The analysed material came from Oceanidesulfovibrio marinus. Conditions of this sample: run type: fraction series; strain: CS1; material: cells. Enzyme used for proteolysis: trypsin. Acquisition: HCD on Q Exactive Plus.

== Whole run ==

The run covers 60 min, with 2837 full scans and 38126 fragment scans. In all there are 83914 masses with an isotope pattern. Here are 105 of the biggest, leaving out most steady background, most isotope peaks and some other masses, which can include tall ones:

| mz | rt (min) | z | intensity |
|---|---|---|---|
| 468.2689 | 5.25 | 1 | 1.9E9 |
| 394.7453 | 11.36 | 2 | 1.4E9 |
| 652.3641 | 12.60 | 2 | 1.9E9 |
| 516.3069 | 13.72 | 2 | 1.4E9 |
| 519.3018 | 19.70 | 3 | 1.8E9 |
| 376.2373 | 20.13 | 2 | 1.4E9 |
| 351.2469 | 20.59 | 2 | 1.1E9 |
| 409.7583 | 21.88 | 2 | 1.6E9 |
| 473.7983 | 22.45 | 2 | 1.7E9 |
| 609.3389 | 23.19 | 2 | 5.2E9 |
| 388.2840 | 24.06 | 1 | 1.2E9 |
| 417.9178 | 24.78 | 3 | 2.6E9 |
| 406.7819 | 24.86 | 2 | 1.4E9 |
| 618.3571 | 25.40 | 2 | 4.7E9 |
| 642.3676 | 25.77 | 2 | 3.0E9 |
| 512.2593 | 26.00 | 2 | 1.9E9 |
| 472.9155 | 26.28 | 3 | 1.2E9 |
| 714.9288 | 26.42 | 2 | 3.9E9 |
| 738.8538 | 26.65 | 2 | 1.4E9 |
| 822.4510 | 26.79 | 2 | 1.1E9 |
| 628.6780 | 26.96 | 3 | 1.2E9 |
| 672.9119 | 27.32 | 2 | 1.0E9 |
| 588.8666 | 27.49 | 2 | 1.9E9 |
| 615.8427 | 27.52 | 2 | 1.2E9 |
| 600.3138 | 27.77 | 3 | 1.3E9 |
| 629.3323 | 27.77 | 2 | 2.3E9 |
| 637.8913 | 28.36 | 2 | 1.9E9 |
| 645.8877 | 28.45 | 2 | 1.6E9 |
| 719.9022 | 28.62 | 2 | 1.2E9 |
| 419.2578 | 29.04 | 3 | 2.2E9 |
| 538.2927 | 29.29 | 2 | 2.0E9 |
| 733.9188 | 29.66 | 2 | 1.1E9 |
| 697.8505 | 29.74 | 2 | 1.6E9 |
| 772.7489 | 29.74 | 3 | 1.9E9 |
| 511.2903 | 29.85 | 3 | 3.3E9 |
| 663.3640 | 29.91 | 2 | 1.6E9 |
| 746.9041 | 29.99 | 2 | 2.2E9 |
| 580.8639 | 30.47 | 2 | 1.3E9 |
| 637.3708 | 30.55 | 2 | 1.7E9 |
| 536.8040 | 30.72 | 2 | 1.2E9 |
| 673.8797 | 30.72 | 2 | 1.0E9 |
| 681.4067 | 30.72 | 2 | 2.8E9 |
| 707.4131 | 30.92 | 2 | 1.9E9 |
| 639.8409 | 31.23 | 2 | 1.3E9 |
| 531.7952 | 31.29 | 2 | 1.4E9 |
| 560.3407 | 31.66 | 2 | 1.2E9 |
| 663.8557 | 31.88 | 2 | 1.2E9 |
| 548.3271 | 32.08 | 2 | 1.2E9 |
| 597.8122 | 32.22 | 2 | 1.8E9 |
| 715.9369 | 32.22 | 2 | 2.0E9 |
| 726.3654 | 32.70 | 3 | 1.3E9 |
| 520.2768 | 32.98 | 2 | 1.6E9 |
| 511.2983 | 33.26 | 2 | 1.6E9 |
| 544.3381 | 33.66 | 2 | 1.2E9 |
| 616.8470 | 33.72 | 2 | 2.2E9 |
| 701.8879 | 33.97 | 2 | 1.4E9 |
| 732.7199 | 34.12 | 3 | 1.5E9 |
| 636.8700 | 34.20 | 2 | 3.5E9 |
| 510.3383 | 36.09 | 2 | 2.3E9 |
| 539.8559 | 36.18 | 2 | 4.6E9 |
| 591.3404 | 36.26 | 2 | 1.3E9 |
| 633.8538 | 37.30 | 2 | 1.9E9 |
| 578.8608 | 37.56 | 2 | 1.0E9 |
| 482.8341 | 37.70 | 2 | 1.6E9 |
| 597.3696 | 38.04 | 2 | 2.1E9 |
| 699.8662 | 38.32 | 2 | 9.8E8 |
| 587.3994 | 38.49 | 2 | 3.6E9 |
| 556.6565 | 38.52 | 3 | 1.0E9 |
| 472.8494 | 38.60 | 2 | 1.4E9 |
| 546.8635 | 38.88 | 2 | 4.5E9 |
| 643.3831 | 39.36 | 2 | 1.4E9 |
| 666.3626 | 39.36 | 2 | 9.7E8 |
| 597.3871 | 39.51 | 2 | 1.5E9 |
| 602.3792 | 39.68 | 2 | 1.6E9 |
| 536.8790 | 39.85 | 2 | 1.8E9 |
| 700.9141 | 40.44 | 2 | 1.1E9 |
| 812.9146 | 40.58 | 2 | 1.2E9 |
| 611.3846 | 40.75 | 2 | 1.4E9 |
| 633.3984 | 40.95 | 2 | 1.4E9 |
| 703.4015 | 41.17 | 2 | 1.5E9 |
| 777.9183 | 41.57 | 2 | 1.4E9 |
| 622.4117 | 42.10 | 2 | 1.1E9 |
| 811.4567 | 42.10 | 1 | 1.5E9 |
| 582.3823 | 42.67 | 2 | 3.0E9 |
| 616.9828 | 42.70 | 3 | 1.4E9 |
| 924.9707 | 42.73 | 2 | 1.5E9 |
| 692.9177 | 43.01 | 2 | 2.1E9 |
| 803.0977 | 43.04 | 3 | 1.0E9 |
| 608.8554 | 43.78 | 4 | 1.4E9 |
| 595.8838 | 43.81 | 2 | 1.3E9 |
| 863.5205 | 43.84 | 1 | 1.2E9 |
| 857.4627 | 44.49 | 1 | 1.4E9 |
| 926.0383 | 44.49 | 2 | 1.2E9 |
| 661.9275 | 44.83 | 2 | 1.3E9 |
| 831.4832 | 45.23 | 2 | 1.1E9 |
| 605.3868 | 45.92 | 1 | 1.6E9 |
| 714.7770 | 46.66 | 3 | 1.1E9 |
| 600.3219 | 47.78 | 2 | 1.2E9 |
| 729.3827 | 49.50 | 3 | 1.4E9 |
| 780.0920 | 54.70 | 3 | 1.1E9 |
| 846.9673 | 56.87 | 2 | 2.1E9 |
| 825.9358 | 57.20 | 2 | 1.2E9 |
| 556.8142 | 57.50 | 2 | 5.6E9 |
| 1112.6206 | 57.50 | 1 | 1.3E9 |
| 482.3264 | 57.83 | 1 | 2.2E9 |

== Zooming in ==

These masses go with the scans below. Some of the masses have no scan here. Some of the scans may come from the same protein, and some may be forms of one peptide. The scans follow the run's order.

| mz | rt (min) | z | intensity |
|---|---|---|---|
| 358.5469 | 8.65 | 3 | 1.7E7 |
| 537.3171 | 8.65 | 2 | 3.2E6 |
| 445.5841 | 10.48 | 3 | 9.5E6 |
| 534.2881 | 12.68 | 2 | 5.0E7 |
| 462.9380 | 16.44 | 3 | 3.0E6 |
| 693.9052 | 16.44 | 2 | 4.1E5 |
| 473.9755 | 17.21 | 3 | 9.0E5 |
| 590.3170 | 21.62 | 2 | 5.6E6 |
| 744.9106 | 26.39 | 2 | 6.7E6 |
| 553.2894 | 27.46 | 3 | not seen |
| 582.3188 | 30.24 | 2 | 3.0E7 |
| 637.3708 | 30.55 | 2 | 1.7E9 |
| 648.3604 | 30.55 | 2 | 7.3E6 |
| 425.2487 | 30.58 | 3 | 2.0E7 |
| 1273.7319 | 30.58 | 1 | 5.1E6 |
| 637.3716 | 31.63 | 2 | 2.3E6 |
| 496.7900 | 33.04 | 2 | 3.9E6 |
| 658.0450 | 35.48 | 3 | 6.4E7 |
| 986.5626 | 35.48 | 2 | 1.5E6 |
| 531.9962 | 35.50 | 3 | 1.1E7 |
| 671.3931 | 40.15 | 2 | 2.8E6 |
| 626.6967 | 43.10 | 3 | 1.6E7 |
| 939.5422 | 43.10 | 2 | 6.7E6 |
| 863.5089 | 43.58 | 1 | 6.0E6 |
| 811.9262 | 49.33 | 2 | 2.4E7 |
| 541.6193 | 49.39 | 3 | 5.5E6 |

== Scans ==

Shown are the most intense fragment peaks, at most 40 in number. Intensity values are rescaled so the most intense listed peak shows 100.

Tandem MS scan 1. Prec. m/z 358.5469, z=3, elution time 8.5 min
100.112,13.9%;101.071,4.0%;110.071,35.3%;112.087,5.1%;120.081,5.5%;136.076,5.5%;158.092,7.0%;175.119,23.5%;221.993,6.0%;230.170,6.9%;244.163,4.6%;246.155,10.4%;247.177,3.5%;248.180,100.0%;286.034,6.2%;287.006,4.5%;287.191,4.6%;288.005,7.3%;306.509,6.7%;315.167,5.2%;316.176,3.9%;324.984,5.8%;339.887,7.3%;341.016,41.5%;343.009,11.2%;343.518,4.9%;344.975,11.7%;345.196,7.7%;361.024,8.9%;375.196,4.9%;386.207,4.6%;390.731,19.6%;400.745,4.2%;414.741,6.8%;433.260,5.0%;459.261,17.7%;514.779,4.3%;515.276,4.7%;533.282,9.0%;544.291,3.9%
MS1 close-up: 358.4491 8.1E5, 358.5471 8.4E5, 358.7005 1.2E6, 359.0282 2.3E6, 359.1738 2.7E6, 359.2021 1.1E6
Hits:
* (+229.16)-REALEAR: 0.90
Source protein: BRCT domain-containing protein (E8L03_08605, A0ABX6NEF4)
Marked peaks: 112.087 -> imm R-NH3, 158.092 -> y1-NH3, 175.119 -> y1, 230.170 -> cleaved tag, 246.155 -> y2, 375.196 -> y3, 414.741 -> b5 2+

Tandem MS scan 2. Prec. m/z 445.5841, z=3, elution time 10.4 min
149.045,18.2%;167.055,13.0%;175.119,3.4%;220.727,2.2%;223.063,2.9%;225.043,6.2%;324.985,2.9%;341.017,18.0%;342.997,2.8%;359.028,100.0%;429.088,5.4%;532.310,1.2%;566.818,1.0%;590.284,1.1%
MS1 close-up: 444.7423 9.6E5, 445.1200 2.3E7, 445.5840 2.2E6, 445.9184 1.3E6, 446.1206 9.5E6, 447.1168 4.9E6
Hits:
* (+229.16)-YRPVGAASER: 0.60
Source protein: Sigma-54-dependent Fis family transcriptional regulator (DQK91_19385, A0A6P1ZC68), if the peptide is right
Marked peaks: 175.119 -> y1, 532.310 -> b2-NH3, 590.284 -> y6

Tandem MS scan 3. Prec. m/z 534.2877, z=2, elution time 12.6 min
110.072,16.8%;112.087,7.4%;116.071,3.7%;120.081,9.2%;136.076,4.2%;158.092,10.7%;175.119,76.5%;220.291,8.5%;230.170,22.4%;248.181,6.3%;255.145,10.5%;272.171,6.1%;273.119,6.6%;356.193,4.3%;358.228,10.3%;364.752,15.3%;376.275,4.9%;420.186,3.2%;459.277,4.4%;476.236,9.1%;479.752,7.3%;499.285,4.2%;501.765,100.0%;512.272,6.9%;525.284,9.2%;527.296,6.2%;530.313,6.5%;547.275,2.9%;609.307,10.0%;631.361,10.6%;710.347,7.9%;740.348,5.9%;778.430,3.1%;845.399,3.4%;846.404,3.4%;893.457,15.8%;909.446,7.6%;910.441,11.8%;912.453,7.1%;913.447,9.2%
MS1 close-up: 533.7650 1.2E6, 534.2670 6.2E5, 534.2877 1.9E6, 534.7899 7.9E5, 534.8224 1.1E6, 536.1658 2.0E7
Hits:
* (+229.16)-QTATFDR: 0.99
Source protein: Sigma-54-dependent Fis family transcriptional regulator (DQK91_19385, A0A6P1ZC68)
Marked peaks: 112.087 -> imm R-NH3, 120.081 -> imm F, 158.092 -> y1-NH3, 175.119 -> y1, 230.170 -> cleaved tag, 273.119 -> y2-NH3, 358.228 -> b1, 420.186 -> y3-NH3, 459.277 -> b2, 525.284 -> precursor-H2O 2+, 530.313 -> b3, 631.361 -> b4, 710.347 -> y6, 778.430 -> b5, 893.457 -> b6

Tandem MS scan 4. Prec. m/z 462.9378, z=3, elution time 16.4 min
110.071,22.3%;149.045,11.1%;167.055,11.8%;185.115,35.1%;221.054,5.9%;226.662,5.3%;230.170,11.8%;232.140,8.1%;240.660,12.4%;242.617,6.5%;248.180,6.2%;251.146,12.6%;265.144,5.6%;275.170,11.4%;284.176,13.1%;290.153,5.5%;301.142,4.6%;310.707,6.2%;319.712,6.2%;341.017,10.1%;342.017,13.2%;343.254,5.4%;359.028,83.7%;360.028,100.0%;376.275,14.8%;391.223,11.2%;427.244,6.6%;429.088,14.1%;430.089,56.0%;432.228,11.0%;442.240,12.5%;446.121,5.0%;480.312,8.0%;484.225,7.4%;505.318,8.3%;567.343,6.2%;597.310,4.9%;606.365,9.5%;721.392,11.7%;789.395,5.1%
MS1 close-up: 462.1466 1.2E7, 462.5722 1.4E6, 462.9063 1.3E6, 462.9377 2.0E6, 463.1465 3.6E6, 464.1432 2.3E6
Hits:
* (+229.16)-IHSVDTEK(+229.16): 0.99
Source protein: Sigma-54-dependent Fis family transcriptional regulator (DQK91_19385, A0A6P1ZC68)
Marked peaks: 110.071 -> imm H, 230.170 -> cleaved tag, 240.660 -> b2 2+, 275.170 -> b3-H2O 2+, 284.176 -> b3 2+, 343.254 -> b1, 376.275 -> y1, 391.223 -> b5 2+, 480.312 -> b2, 505.318 -> y2, 567.343 -> b3, 606.365 -> y3, 721.392 -> y4

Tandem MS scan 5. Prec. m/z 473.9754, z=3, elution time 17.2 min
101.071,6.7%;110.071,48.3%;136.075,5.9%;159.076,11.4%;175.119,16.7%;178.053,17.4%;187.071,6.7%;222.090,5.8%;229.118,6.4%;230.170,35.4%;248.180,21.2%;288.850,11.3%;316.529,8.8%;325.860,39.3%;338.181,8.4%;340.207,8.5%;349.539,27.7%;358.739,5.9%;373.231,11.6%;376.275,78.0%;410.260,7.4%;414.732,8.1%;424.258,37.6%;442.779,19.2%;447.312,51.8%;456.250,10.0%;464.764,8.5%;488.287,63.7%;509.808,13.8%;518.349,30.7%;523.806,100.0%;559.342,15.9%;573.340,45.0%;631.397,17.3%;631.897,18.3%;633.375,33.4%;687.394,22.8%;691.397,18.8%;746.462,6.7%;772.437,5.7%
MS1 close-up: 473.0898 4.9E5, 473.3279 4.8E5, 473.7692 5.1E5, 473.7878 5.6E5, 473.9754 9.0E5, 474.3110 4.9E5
Hits: unknown

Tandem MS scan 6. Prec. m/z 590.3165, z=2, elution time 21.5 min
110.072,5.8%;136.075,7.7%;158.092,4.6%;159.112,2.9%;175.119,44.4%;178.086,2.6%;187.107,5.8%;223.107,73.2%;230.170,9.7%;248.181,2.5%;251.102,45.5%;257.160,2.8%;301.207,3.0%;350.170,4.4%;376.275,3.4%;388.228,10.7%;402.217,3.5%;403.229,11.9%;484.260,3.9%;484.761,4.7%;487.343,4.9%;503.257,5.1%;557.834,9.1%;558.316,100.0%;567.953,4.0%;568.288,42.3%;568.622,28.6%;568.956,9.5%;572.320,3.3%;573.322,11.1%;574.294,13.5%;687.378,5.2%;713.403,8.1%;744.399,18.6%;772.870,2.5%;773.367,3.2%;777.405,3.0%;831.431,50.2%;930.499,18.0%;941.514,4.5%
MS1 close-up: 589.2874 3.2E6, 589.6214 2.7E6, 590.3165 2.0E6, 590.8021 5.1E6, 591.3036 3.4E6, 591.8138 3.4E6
Hits:
* (+229.16)-ATIM(+15.99)DIDR: 0.90
Source protein: DUF2336 domain-containing protein (E8L03_01560, A0ABX6NDM9)
Marked peaks: 158.092 -> y1-NH3, 175.119 -> y1, 230.170 -> cleaved tag, 301.207 -> b1, 403.229 -> y3, 487.343 -> a3, 558.316 -> precursor-CH4SO 2+, 713.403 -> b5-CH4SO, 777.405 -> b5, 941.514 -> b7-CH4SO

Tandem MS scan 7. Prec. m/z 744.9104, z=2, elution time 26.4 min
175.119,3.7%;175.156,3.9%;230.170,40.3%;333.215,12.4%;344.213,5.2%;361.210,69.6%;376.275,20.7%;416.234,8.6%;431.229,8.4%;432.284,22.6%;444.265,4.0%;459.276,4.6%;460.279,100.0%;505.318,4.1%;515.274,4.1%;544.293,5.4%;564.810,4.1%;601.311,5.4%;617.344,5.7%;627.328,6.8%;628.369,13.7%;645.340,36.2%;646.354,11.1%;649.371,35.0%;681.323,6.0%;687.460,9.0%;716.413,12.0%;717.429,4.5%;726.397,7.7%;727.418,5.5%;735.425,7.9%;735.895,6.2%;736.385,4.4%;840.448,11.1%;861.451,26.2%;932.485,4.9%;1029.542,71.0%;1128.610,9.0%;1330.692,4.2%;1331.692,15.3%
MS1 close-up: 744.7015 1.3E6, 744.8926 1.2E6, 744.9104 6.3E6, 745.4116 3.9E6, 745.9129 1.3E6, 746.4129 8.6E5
Hits:
* (+229.16)-MVPAPDGSEK(+229.16): 0.99
Source protein: Phosphate ABC transporter substrate-binding protein (DQK91_08895, A0A6P1ZLP6)
Marked peaks: 230.170 -> cleaved tag, 333.215 -> a1, 361.210 -> b1, 376.275 -> y1, 431.229 -> y6 2+, 432.284 -> a2, 460.279 -> b2, 505.318 -> y2, 515.274 -> y8 2+, 564.810 -> y9 2+, 628.369 -> b4, 649.371 -> y4, 840.448 -> b6, 861.451 -> y6, 932.485 -> y7, 1029.542 -> y8, 1128.610 -> y9

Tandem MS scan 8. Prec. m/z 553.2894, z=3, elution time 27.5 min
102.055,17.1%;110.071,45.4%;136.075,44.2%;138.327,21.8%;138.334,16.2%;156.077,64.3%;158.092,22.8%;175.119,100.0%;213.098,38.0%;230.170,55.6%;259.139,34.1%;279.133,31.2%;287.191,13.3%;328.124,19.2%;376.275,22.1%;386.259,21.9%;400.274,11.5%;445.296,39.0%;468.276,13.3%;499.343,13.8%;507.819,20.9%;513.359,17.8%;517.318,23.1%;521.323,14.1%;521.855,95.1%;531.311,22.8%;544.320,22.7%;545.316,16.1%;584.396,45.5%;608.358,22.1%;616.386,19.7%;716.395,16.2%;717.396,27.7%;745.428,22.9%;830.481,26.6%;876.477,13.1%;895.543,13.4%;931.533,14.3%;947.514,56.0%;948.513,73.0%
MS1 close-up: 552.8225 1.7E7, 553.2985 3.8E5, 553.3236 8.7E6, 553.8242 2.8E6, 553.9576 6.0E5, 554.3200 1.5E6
Hits: no peptide assigned

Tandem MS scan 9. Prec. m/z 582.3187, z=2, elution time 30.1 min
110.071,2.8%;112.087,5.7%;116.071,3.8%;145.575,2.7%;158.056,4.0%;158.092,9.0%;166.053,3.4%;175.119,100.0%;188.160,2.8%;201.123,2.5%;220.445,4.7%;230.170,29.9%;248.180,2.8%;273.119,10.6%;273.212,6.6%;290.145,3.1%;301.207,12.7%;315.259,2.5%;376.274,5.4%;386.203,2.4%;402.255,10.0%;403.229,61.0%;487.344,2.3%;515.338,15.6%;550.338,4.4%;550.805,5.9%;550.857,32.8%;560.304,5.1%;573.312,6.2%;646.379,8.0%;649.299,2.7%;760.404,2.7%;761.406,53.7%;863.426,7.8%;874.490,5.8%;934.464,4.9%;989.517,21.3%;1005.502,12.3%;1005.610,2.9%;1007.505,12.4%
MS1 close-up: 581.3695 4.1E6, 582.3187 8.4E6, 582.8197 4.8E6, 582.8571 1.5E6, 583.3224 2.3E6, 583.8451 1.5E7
Against scan 6, the neutral mass is about 16.00 Da lighter. Recurring here: scan 6's b1, y1 and y3. Moved by the same mass: scan 6's b5 to 761.406.
Hits:
* (+229.16)-ATIMDIDR: 0.99
Source protein: DUF2336 domain-containing protein (E8L03_01560, A0ABX6NDM9)
Marked peaks: 112.087 -> imm R-NH3, 158.092 -> y1-NH3, 175.119 -> y1, 230.170 -> cleaved tag, 273.119 -> y2-NH3, 273.212 -> a1, 290.145 -> y2, 301.207 -> b1, 386.203 -> y3-NH3, 402.255 -> b2, 403.229 -> y3, 487.344 -> a3, 515.338 -> b3, 573.312 -> precursor-H2O 2+, 646.379 -> b4, 649.299 -> y5, 761.406 -> b5, 863.426 -> y7, 874.490 -> b6, 989.517 -> b7

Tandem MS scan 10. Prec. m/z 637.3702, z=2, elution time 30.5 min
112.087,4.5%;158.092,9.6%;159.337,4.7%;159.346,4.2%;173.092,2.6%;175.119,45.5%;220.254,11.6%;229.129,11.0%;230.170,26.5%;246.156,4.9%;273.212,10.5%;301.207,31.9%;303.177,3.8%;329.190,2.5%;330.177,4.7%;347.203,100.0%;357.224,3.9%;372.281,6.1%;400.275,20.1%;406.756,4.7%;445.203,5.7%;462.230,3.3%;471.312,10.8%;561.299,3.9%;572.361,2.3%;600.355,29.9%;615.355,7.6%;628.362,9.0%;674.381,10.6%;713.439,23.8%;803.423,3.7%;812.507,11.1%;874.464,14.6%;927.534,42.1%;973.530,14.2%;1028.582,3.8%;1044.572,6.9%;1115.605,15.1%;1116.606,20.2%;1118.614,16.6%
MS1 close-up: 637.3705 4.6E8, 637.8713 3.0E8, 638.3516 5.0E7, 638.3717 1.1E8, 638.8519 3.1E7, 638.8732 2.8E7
Hits:
* (+229.16)-AVAEIVDTAR: 0.99
Source protein: Small ribosomal subunit protein uS10 (rpsJ, A0A6P1ZH05)
Marked peaks: 112.087 -> imm R-NH3, 158.092 -> y1-NH3, 173.092 -> TA internal, 175.119 -> y1, 229.129 -> y2-NH3, 230.170 -> cleaved tag, 246.156 -> y2, 273.212 -> a1, 301.207 -> b1, 329.190 -> y3-H2O, 330.177 -> y3-NH3, 347.203 -> y3, 372.281 -> a2, 400.275 -> b2, 445.203 -> y4-NH3, 462.230 -> y4, 471.312 -> b3, 561.299 -> y5, 572.361 -> a4, 600.355 -> b4, 628.362 -> precursor-H2O 2+, 674.381 -> y6, 713.439 -> b5, 803.423 -> y7, 812.507 -> b6, 874.464 -> y8, 927.534 -> b7, 973.530 -> y9, 1028.582 -> b8

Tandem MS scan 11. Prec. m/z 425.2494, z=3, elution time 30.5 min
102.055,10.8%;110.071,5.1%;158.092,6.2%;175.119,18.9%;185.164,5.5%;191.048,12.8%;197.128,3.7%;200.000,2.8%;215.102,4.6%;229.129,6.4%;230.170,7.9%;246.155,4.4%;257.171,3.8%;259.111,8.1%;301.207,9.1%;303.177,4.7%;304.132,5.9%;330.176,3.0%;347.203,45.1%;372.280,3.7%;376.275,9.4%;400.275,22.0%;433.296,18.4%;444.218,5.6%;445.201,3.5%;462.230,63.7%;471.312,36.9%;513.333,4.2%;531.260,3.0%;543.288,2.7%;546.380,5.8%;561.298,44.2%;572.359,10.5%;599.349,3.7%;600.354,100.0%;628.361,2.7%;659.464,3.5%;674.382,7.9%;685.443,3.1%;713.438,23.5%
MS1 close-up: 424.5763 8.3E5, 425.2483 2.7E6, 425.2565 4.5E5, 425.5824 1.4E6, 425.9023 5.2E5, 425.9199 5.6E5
Same neutral mass as scan 10, at another charge and at about the same time. Recurring here: that scan's b4, b5, y1, y2, y3, y4, y5 and y6.
Hits:
* (+229.16)-AVAEIVDTAR: 0.99
Source protein: Small ribosomal subunit protein uS10 (rpsJ, A0A6P1ZH05)
Marked peaks: 102.055 -> imm E, 158.092 -> y1-NH3, 175.119 -> y1, 215.102 -> VD internal, 229.129 -> y2-NH3, 230.170 -> cleaved tag, 246.155 -> y2, 301.207 -> b1, 330.176 -> y3-NH3, 347.203 -> y3, 372.280 -> a2, 400.275 -> b2, 444.218 -> y4-H2O, 445.201 -> y4-NH3, 462.230 -> y4, 471.312 -> b3, 543.288 -> y5-H2O, 561.298 -> y5, 572.359 -> a4, 600.354 -> b4, 674.382 -> y6, 685.443 -> a5, 713.438 -> b5

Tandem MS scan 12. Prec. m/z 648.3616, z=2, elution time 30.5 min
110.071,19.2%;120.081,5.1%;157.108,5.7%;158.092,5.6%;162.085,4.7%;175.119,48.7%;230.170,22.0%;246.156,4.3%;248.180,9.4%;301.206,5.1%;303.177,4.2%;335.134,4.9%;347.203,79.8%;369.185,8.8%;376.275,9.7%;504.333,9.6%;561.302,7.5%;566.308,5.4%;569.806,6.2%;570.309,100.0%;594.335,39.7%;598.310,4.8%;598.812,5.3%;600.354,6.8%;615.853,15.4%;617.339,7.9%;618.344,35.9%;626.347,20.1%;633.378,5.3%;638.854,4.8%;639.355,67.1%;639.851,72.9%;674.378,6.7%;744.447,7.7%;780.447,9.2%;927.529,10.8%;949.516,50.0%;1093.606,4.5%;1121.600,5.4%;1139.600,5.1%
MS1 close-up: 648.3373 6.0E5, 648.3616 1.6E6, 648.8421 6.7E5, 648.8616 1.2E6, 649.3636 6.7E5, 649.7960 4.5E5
Compared with scan 11, the neutral mass is about 21.98 Da heavier. The peaks in common include scan 11's b1, y1, y2, y3, y5 and y6.
Hits:
* (+229.16)-AVAEIVDTAR + a sodium ion in place of a proton (+21.982 Da) (site open): 0.90
Source protein: Small ribosomal subunit protein uS10 (rpsJ, A0A6P1ZH05)
Marked peaks: 157.108 -> y1-H2O, 158.092 -> y1-NH3, 175.119 -> y1, 230.170 -> cleaved tag, 246.156 -> y2, 301.206 -> b1, 347.203 -> y3, 561.302 -> y5, 639.355 -> precursor-H2O 2+, 639.851 -> precursor-NH3 2+, 674.378 -> y6, 949.516 -> b7, 1093.606 -> a9, 1121.600 -> b9

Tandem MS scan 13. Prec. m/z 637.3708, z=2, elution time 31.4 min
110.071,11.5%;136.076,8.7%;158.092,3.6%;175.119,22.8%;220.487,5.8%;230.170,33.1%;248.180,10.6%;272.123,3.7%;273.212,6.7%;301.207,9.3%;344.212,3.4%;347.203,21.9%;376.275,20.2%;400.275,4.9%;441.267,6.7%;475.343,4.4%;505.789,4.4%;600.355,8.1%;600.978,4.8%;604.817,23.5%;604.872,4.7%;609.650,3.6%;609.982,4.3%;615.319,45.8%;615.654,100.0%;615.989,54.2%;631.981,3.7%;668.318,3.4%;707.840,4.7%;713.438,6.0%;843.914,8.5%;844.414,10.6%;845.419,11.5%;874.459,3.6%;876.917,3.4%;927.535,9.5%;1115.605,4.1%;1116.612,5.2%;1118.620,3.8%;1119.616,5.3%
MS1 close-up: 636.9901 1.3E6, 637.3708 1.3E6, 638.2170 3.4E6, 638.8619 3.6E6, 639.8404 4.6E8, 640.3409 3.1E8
The same neutral mass as scan 11, at another charge. The peaks in common include that scan's b1, b2, b4, b5, y1 and y3.
Hits:
* (+229.16)-AVAEIVDTAR: 0.99
Source protein: Small ribosomal subunit protein uS10 (rpsJ, A0A6P1ZH05)
Marked peaks: 158.092 -> y1-NH3, 175.119 -> y1, 230.170 -> cleaved tag, 273.212 -> a1, 301.207 -> b1, 347.203 -> y3, 400.275 -> b2, 600.355 -> b4, 713.438 -> b5, 874.459 -> y8, 927.535 -> b7

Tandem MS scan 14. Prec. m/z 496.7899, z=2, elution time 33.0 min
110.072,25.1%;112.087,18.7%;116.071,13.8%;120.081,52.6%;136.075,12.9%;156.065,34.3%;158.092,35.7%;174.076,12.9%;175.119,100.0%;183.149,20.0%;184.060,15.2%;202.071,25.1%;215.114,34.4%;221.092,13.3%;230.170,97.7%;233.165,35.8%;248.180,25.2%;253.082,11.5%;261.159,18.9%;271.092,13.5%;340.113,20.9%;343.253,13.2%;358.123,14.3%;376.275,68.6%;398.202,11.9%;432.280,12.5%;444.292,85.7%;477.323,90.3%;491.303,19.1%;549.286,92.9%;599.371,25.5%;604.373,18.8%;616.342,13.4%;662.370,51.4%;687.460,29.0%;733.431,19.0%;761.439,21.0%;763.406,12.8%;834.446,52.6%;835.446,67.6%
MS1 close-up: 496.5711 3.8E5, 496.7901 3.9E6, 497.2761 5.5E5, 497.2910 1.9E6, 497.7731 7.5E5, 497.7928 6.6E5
Hits:
* (+229.16)-FGDLVGR: 0.99
Source protein: (Fe-S)-binding protein (DQK91_18495, A0A6P1ZBJ0)
Marked peaks: 112.087 -> imm R-NH3, 120.081 -> imm F, 158.092 -> y1-NH3, 175.119 -> y1, 215.114 -> y2-NH3, 230.170 -> cleaved tag, 444.292 -> y4, 549.286 -> b3, 616.342 -> y6, 662.370 -> b4, 761.439 -> b5

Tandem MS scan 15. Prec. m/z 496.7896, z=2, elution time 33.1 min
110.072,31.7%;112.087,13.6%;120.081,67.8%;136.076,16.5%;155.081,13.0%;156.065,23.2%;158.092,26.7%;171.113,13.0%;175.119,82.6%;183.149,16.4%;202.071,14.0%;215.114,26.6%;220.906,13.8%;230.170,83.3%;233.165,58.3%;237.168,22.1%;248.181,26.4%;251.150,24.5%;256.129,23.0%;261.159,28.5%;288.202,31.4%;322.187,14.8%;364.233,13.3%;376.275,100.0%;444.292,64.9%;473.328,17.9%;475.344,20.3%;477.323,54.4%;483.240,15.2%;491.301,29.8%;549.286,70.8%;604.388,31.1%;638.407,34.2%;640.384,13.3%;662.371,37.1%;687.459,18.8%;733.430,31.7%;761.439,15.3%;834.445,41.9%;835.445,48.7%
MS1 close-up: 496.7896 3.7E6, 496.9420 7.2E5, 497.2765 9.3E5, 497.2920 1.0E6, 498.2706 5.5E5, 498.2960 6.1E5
Same precursor as scan 14 and at about the same time. Recurring here: that scan's b3, b4, b5, y1 and y4.
Hits:
* (+229.16)-FGDLVGR: 0.98
Source protein: (Fe-S)-binding protein (DQK91_18495, A0A6P1ZBJ0)
Marked peaks: 112.087 -> imm R-NH3, 120.081 -> imm F, 158.092 -> y1-NH3, 175.119 -> y1, 215.114 -> y2-NH3, 230.170 -> cleaved tag, 444.292 -> y4, 549.286 -> b3, 662.371 -> b4, 761.439 -> b5

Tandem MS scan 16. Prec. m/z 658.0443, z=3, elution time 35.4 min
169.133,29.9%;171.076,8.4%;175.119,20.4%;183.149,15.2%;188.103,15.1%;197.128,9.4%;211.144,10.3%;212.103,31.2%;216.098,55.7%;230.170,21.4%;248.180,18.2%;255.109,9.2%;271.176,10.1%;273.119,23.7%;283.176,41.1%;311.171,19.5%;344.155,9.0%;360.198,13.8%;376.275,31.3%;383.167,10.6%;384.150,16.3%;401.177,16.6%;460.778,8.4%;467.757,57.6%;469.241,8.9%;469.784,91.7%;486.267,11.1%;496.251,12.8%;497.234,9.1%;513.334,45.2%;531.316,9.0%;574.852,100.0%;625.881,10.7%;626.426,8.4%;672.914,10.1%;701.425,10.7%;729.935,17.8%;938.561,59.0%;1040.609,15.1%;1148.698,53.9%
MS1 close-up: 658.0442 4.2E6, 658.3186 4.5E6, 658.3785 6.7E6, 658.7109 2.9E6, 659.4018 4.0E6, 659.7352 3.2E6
Hits:
* NTGAGIGGPVPLPTNIHK(+229.16): 0.99
Source protein: Small ribosomal subunit protein uS10 (rpsJ, A0A6P1ZH05)
Marked peaks: 169.133 -> PV-CO internal, 183.149 -> PL-CO internal, 188.103 -> a2, 197.128 -> PV internal, 211.144 -> PL internal, 212.103 -> GGP internal, 216.098 -> b2, 230.170 -> cleaved tag, 255.109 -> b3-H2O, 273.119 -> b3, 311.171 -> GGPV internal, 344.155 -> b4, 376.275 -> y1, 383.167 -> b5-H2O, 384.150 -> b5-NH3, 401.177 -> b5, 460.778 -> y6-H2O 2+, 469.784 -> y6 2+, 496.251 -> b6-H2O, 497.234 -> b6-NH3, 513.334 -> y2, 574.852 -> y8 2+, 672.914 -> y10 2+, 701.425 -> y11 2+, 729.935 -> y12 2+, 938.561 -> y6, 1148.698 -> y8

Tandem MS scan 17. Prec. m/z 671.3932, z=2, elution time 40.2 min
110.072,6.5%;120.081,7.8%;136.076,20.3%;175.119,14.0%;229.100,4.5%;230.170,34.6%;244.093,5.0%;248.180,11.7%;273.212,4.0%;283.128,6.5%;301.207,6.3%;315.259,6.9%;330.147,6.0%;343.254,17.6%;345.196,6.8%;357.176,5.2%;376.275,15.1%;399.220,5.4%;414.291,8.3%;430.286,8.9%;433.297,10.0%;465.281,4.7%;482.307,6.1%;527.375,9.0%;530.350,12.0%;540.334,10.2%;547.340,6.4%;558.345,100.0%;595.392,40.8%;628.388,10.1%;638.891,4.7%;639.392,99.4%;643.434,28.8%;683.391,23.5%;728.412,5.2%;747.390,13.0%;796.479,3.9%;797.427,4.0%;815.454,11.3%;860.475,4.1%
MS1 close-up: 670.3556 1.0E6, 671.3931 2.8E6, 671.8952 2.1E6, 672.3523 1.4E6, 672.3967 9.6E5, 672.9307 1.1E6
Hits:
* (+229.16)-AM(+15.99)AIDLPPLR: 0.90
Source protein: Sigma-54-dependent Fis family transcriptional regulator (DQK91_19385, A0A6P1ZC68)
Marked peaks: 175.119 -> y1, 230.170 -> cleaved tag, 273.212 -> a1, 301.207 -> b1, 465.281 -> y4-NH3, 482.307 -> y4, 595.392 -> y5, 639.392 -> precursor-CH4SO 2+, 683.391 -> b5-CH4SO, 747.390 -> b5, 796.479 -> b6-CH4SO, 860.475 -> b6

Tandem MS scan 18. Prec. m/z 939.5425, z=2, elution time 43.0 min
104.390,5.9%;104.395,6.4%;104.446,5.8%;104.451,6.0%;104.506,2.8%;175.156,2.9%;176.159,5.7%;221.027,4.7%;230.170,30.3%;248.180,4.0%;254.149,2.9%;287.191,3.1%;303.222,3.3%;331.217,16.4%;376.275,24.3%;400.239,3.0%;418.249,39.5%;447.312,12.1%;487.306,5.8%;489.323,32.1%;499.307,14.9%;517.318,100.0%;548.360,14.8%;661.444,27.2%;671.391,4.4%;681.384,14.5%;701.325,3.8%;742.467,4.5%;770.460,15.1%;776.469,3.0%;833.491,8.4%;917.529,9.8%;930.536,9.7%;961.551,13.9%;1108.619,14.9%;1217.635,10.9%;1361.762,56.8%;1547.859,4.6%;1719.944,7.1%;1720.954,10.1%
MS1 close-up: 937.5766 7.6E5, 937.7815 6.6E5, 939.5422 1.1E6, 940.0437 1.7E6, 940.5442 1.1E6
Hits:
* (+229.16)-TSVPGVFGAGDITAK(+229.16): 0.99
Source protein: FAD-binding protein (E8L03_13125, A0ABX6NM56)
Marked peaks: 230.170 -> cleaved tag, 254.149 -> VPG internal, 303.222 -> a1, 331.217 -> b1, 376.275 -> y1, 400.239 -> b2-H2O, 418.249 -> b2, 447.312 -> y2, 489.323 -> a3, 499.307 -> b3-H2O, 517.318 -> b3, 548.360 -> y3, 661.444 -> y4, 671.391 -> b5, 681.384 -> y12 2+, 742.467 -> a6, 770.460 -> b6, 776.469 -> y5, 833.491 -> y6, 917.529 -> b7, 930.536 -> precursor-H2O 2+, 961.551 -> y8, 1108.619 -> y9, 1217.635 -> b11, 1361.762 -> y12, 1547.859 -> y14

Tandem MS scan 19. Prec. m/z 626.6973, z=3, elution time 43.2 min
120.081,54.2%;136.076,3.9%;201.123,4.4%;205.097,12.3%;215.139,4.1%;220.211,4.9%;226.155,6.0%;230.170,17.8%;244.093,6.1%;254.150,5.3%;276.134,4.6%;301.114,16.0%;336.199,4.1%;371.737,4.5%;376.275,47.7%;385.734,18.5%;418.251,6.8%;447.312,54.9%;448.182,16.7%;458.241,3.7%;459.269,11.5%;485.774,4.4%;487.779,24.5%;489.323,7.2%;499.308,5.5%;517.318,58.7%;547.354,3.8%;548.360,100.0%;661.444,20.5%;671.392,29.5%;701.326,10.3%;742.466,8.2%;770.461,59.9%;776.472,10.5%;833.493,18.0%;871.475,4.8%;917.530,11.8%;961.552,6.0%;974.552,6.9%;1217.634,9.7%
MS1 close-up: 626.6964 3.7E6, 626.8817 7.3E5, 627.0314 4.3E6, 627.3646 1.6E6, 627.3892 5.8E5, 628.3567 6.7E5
The same neutral mass as scan 18, in a different charge state and at about the same time. Recurring here: scan 18's b11, y1, y2, y3, y4, y5, y6 and y8.
Hits:
* (+229.16)-TSVPGVFGAGDITAK(+229.16): 0.99
Source protein: FAD-binding protein (E8L03_13125, A0ABX6NM56)
Marked peaks: 120.081 -> imm F, 205.097 -> FG internal, 215.139 -> IT internal, 230.170 -> cleaved tag, 244.093 -> AGD internal, 254.150 -> VPG internal, 276.134 -> FGA internal, 301.114 -> GAGD internal, 376.275 -> y1, 418.251 -> b2, 447.312 -> y2, 458.241 -> PGVFG internal, 489.323 -> a3, 499.308 -> b3-H2O, 517.318 -> b3, 548.360 -> y3, 661.444 -> y4, 671.392 -> b5, 742.466 -> a6, 770.461 -> b6, 776.472 -> y5, 833.493 -> y6, 917.530 -> b7, 961.552 -> y8, 974.552 -> b8, 1217.634 -> b11

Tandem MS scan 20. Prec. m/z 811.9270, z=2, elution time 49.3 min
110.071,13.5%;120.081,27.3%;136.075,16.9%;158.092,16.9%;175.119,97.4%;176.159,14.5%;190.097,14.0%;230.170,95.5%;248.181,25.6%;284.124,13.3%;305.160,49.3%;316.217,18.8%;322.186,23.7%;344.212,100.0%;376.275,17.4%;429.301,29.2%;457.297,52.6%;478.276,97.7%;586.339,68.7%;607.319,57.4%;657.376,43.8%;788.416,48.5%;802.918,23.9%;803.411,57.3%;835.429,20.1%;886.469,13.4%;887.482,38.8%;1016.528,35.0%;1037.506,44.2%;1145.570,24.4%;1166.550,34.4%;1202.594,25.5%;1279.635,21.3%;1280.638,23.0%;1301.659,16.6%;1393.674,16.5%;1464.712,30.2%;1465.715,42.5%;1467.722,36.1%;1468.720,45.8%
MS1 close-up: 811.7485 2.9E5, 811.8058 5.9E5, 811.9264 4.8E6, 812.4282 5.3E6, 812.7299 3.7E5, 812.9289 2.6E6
Hits:
* (+229.16)-NLEAMVEEGVFR: 0.99
Source protein: Sigma-54-dependent Fis family transcriptional regulator (DQK91_19385, A0A6P1ZC68)
Marked peaks: 120.081 -> imm F, 158.092 -> y1-NH3, 175.119 -> y1, 230.170 -> cleaved tag, 305.160 -> y2-NH3, 316.217 -> a1, 322.186 -> y2, 344.212 -> b1, 429.301 -> a2, 457.297 -> b2, 478.276 -> y4, 586.339 -> b3, 607.319 -> y5, 657.376 -> b4, 788.416 -> b5, 802.918 -> precursor-H2O 2+, 803.411 -> precursor-NH3 2+, 835.429 -> y7, 887.482 -> b6, 1016.528 -> b7, 1037.506 -> y9, 1145.570 -> b8, 1166.550 -> y10, 1202.594 -> b9, 1279.635 -> y11, 1280.638 -> y11 isotope, 1301.659 -> b10

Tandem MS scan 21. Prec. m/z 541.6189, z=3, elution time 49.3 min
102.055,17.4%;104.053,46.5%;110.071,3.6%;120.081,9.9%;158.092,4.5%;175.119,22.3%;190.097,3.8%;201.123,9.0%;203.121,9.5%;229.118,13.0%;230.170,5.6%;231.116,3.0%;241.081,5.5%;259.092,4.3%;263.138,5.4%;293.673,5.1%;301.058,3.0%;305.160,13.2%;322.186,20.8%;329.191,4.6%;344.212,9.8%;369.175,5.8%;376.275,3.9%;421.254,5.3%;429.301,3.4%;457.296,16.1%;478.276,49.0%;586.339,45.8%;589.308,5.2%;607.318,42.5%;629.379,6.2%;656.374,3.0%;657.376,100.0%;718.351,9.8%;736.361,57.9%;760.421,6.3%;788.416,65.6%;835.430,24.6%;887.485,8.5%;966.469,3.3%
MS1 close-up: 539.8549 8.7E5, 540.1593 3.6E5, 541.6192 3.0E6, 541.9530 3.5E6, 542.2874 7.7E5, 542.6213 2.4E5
Same neutral mass as scan 20, in a different charge state and at about the same time. The peaks in common include scan 20's b4, b5, b6, y1, y2, y4, y5 and y7.
Hits:
* (+229.16)-NLEAMVEEGVFR: 0.99
Source protein: Sigma-54-dependent Fis family transcriptional regulator (DQK91_19385, A0A6P1ZC68)
Marked peaks: 102.055 -> imm E, 104.053 -> imm M, 120.081 -> imm F, 158.092 -> y1-NH3, 175.119 -> y1, 201.123 -> VE-CO internal, 203.121 -> MV-CO internal, 229.118 -> VE internal, 230.170 -> cleaved tag, 231.116 -> MV internal, 241.081 -> EE-H2O internal, 259.092 -> EE internal, 305.160 -> y2-NH3, 322.186 -> y2, 344.212 -> b1, 421.254 -> y3, 429.301 -> a2, 457.296 -> b2, 478.276 -> y4, 586.339 -> b3, 589.308 -> y5-H2O, 607.318 -> y5, 629.379 -> a4, 657.376 -> b4, 718.351 -> y6-H2O, 736.361 -> y6, 760.421 -> a5, 788.416 -> b5, 835.430 -> y7, 887.485 -> b6, 966.469 -> y8

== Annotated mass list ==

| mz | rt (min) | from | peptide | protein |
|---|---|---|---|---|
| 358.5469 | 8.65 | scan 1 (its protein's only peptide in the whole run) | (+229.16)-REALEAR | BRCT domain-containing protein (A0ABX6NEF4) (rests on one peptide) |
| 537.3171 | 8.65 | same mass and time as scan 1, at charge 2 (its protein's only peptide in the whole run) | (+229.16)-REALEAR | BRCT domain-containing protein (A0ABX6NEF4) (rests on one peptide) |
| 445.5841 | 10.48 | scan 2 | (+229.16)-YRPVGAASER (uncertain) | Sigma-54-dependent Fis family transcriptional regulator (A0A6P1ZC68), if the peptide is right |
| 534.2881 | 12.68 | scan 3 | (+229.16)-QTATFDR | Sigma-54-dependent Fis family transcriptional regulator (A0A6P1ZC68) |
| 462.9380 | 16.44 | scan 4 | (+229.16)-IHSVDTEK(+229.16) | Sigma-54-dependent Fis family transcriptional regulator (A0A6P1ZC68) |
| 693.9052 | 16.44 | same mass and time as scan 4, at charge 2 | (+229.16)-IHSVDTEK(+229.16) | Sigma-54-dependent Fis family transcriptional regulator (A0A6P1ZC68) |
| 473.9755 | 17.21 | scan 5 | unknown | - |
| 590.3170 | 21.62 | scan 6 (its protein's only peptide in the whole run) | (+229.16)-ATIM(+15.99)DIDR | DUF2336 domain-containing protein (A0ABX6NDM9) (rests on one peptide) |
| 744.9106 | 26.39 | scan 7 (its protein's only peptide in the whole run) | (+229.16)-MVPAPDGSEK(+229.16) | Phosphate ABC transporter substrate-binding protein (A0A6P1ZLP6) (rests on one peptide) |
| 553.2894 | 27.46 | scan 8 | unknown | - |
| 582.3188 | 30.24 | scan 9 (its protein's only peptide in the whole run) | (+229.16)-ATIMDIDR | DUF2336 domain-containing protein (A0ABX6NDM9) (rests on one peptide) |
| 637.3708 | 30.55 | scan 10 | (+229.16)-AVAEIVDTAR | rpsJ |
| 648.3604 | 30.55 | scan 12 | (+229.16)-AVAEIVDTAR with a sodium ion in place of a proton (+21.982 Da) (unlocalised) | rpsJ |
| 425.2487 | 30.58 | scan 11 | (+229.16)-AVAEIVDTAR | rpsJ |
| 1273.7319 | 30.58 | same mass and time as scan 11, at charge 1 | (+229.16)-AVAEIVDTAR | rpsJ |
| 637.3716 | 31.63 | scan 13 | (+229.16)-AVAEIVDTAR | rpsJ |
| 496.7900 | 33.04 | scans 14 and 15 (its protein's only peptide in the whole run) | (+229.16)-FGDLVGR | (Fe-S)-binding protein (A0A6P1ZBJ0) (rests on one peptide) |
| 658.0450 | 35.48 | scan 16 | NTGAGIGGPVPLPTNIHK(+229.16) | rpsJ |
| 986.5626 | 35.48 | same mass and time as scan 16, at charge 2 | NTGAGIGGPVPLPTNIHK(+229.16) | rpsJ |
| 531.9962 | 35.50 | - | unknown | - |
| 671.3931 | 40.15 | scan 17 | (+229.16)-AM(+15.99)AIDLPPLR | Sigma-54-dependent Fis family transcriptional regulator (A0A6P1ZC68) |
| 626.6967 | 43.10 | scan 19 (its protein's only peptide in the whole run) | (+229.16)-TSVPGVFGAGDITAK(+229.16) | FAD-binding protein (A0ABX6NM56) (rests on one peptide) |
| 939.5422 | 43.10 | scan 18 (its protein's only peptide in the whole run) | (+229.16)-TSVPGVFGAGDITAK(+229.16) | FAD-binding protein (A0ABX6NM56) (rests on one peptide) |
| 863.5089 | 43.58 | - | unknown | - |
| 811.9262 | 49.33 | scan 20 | (+229.16)-NLEAMVEEGVFR | Sigma-54-dependent Fis family transcriptional regulator (A0A6P1ZC68) |
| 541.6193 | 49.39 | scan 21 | (+229.16)-NLEAMVEEGVFR | Sigma-54-dependent Fis family transcriptional regulator (A0A6P1ZC68) |

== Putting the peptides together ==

- Scans 3, 4, 17, 20 and 21: 4 peptides of Sigma-54-dependent Fis family transcriptional regulator (DQK91_19385, A0A6P1ZC68). These scans cover residues 132-138, 284-295, 304-313 and 389-396 of its 461 residues. Scan 2 may belong here too.
- Scans 10, 11, 12, 13 and 16: 2 peptides of Small ribosomal subunit protein uS10 (rpsJ, A0A6P1ZH05). These scans cover residues 22-49 of its 103 residues.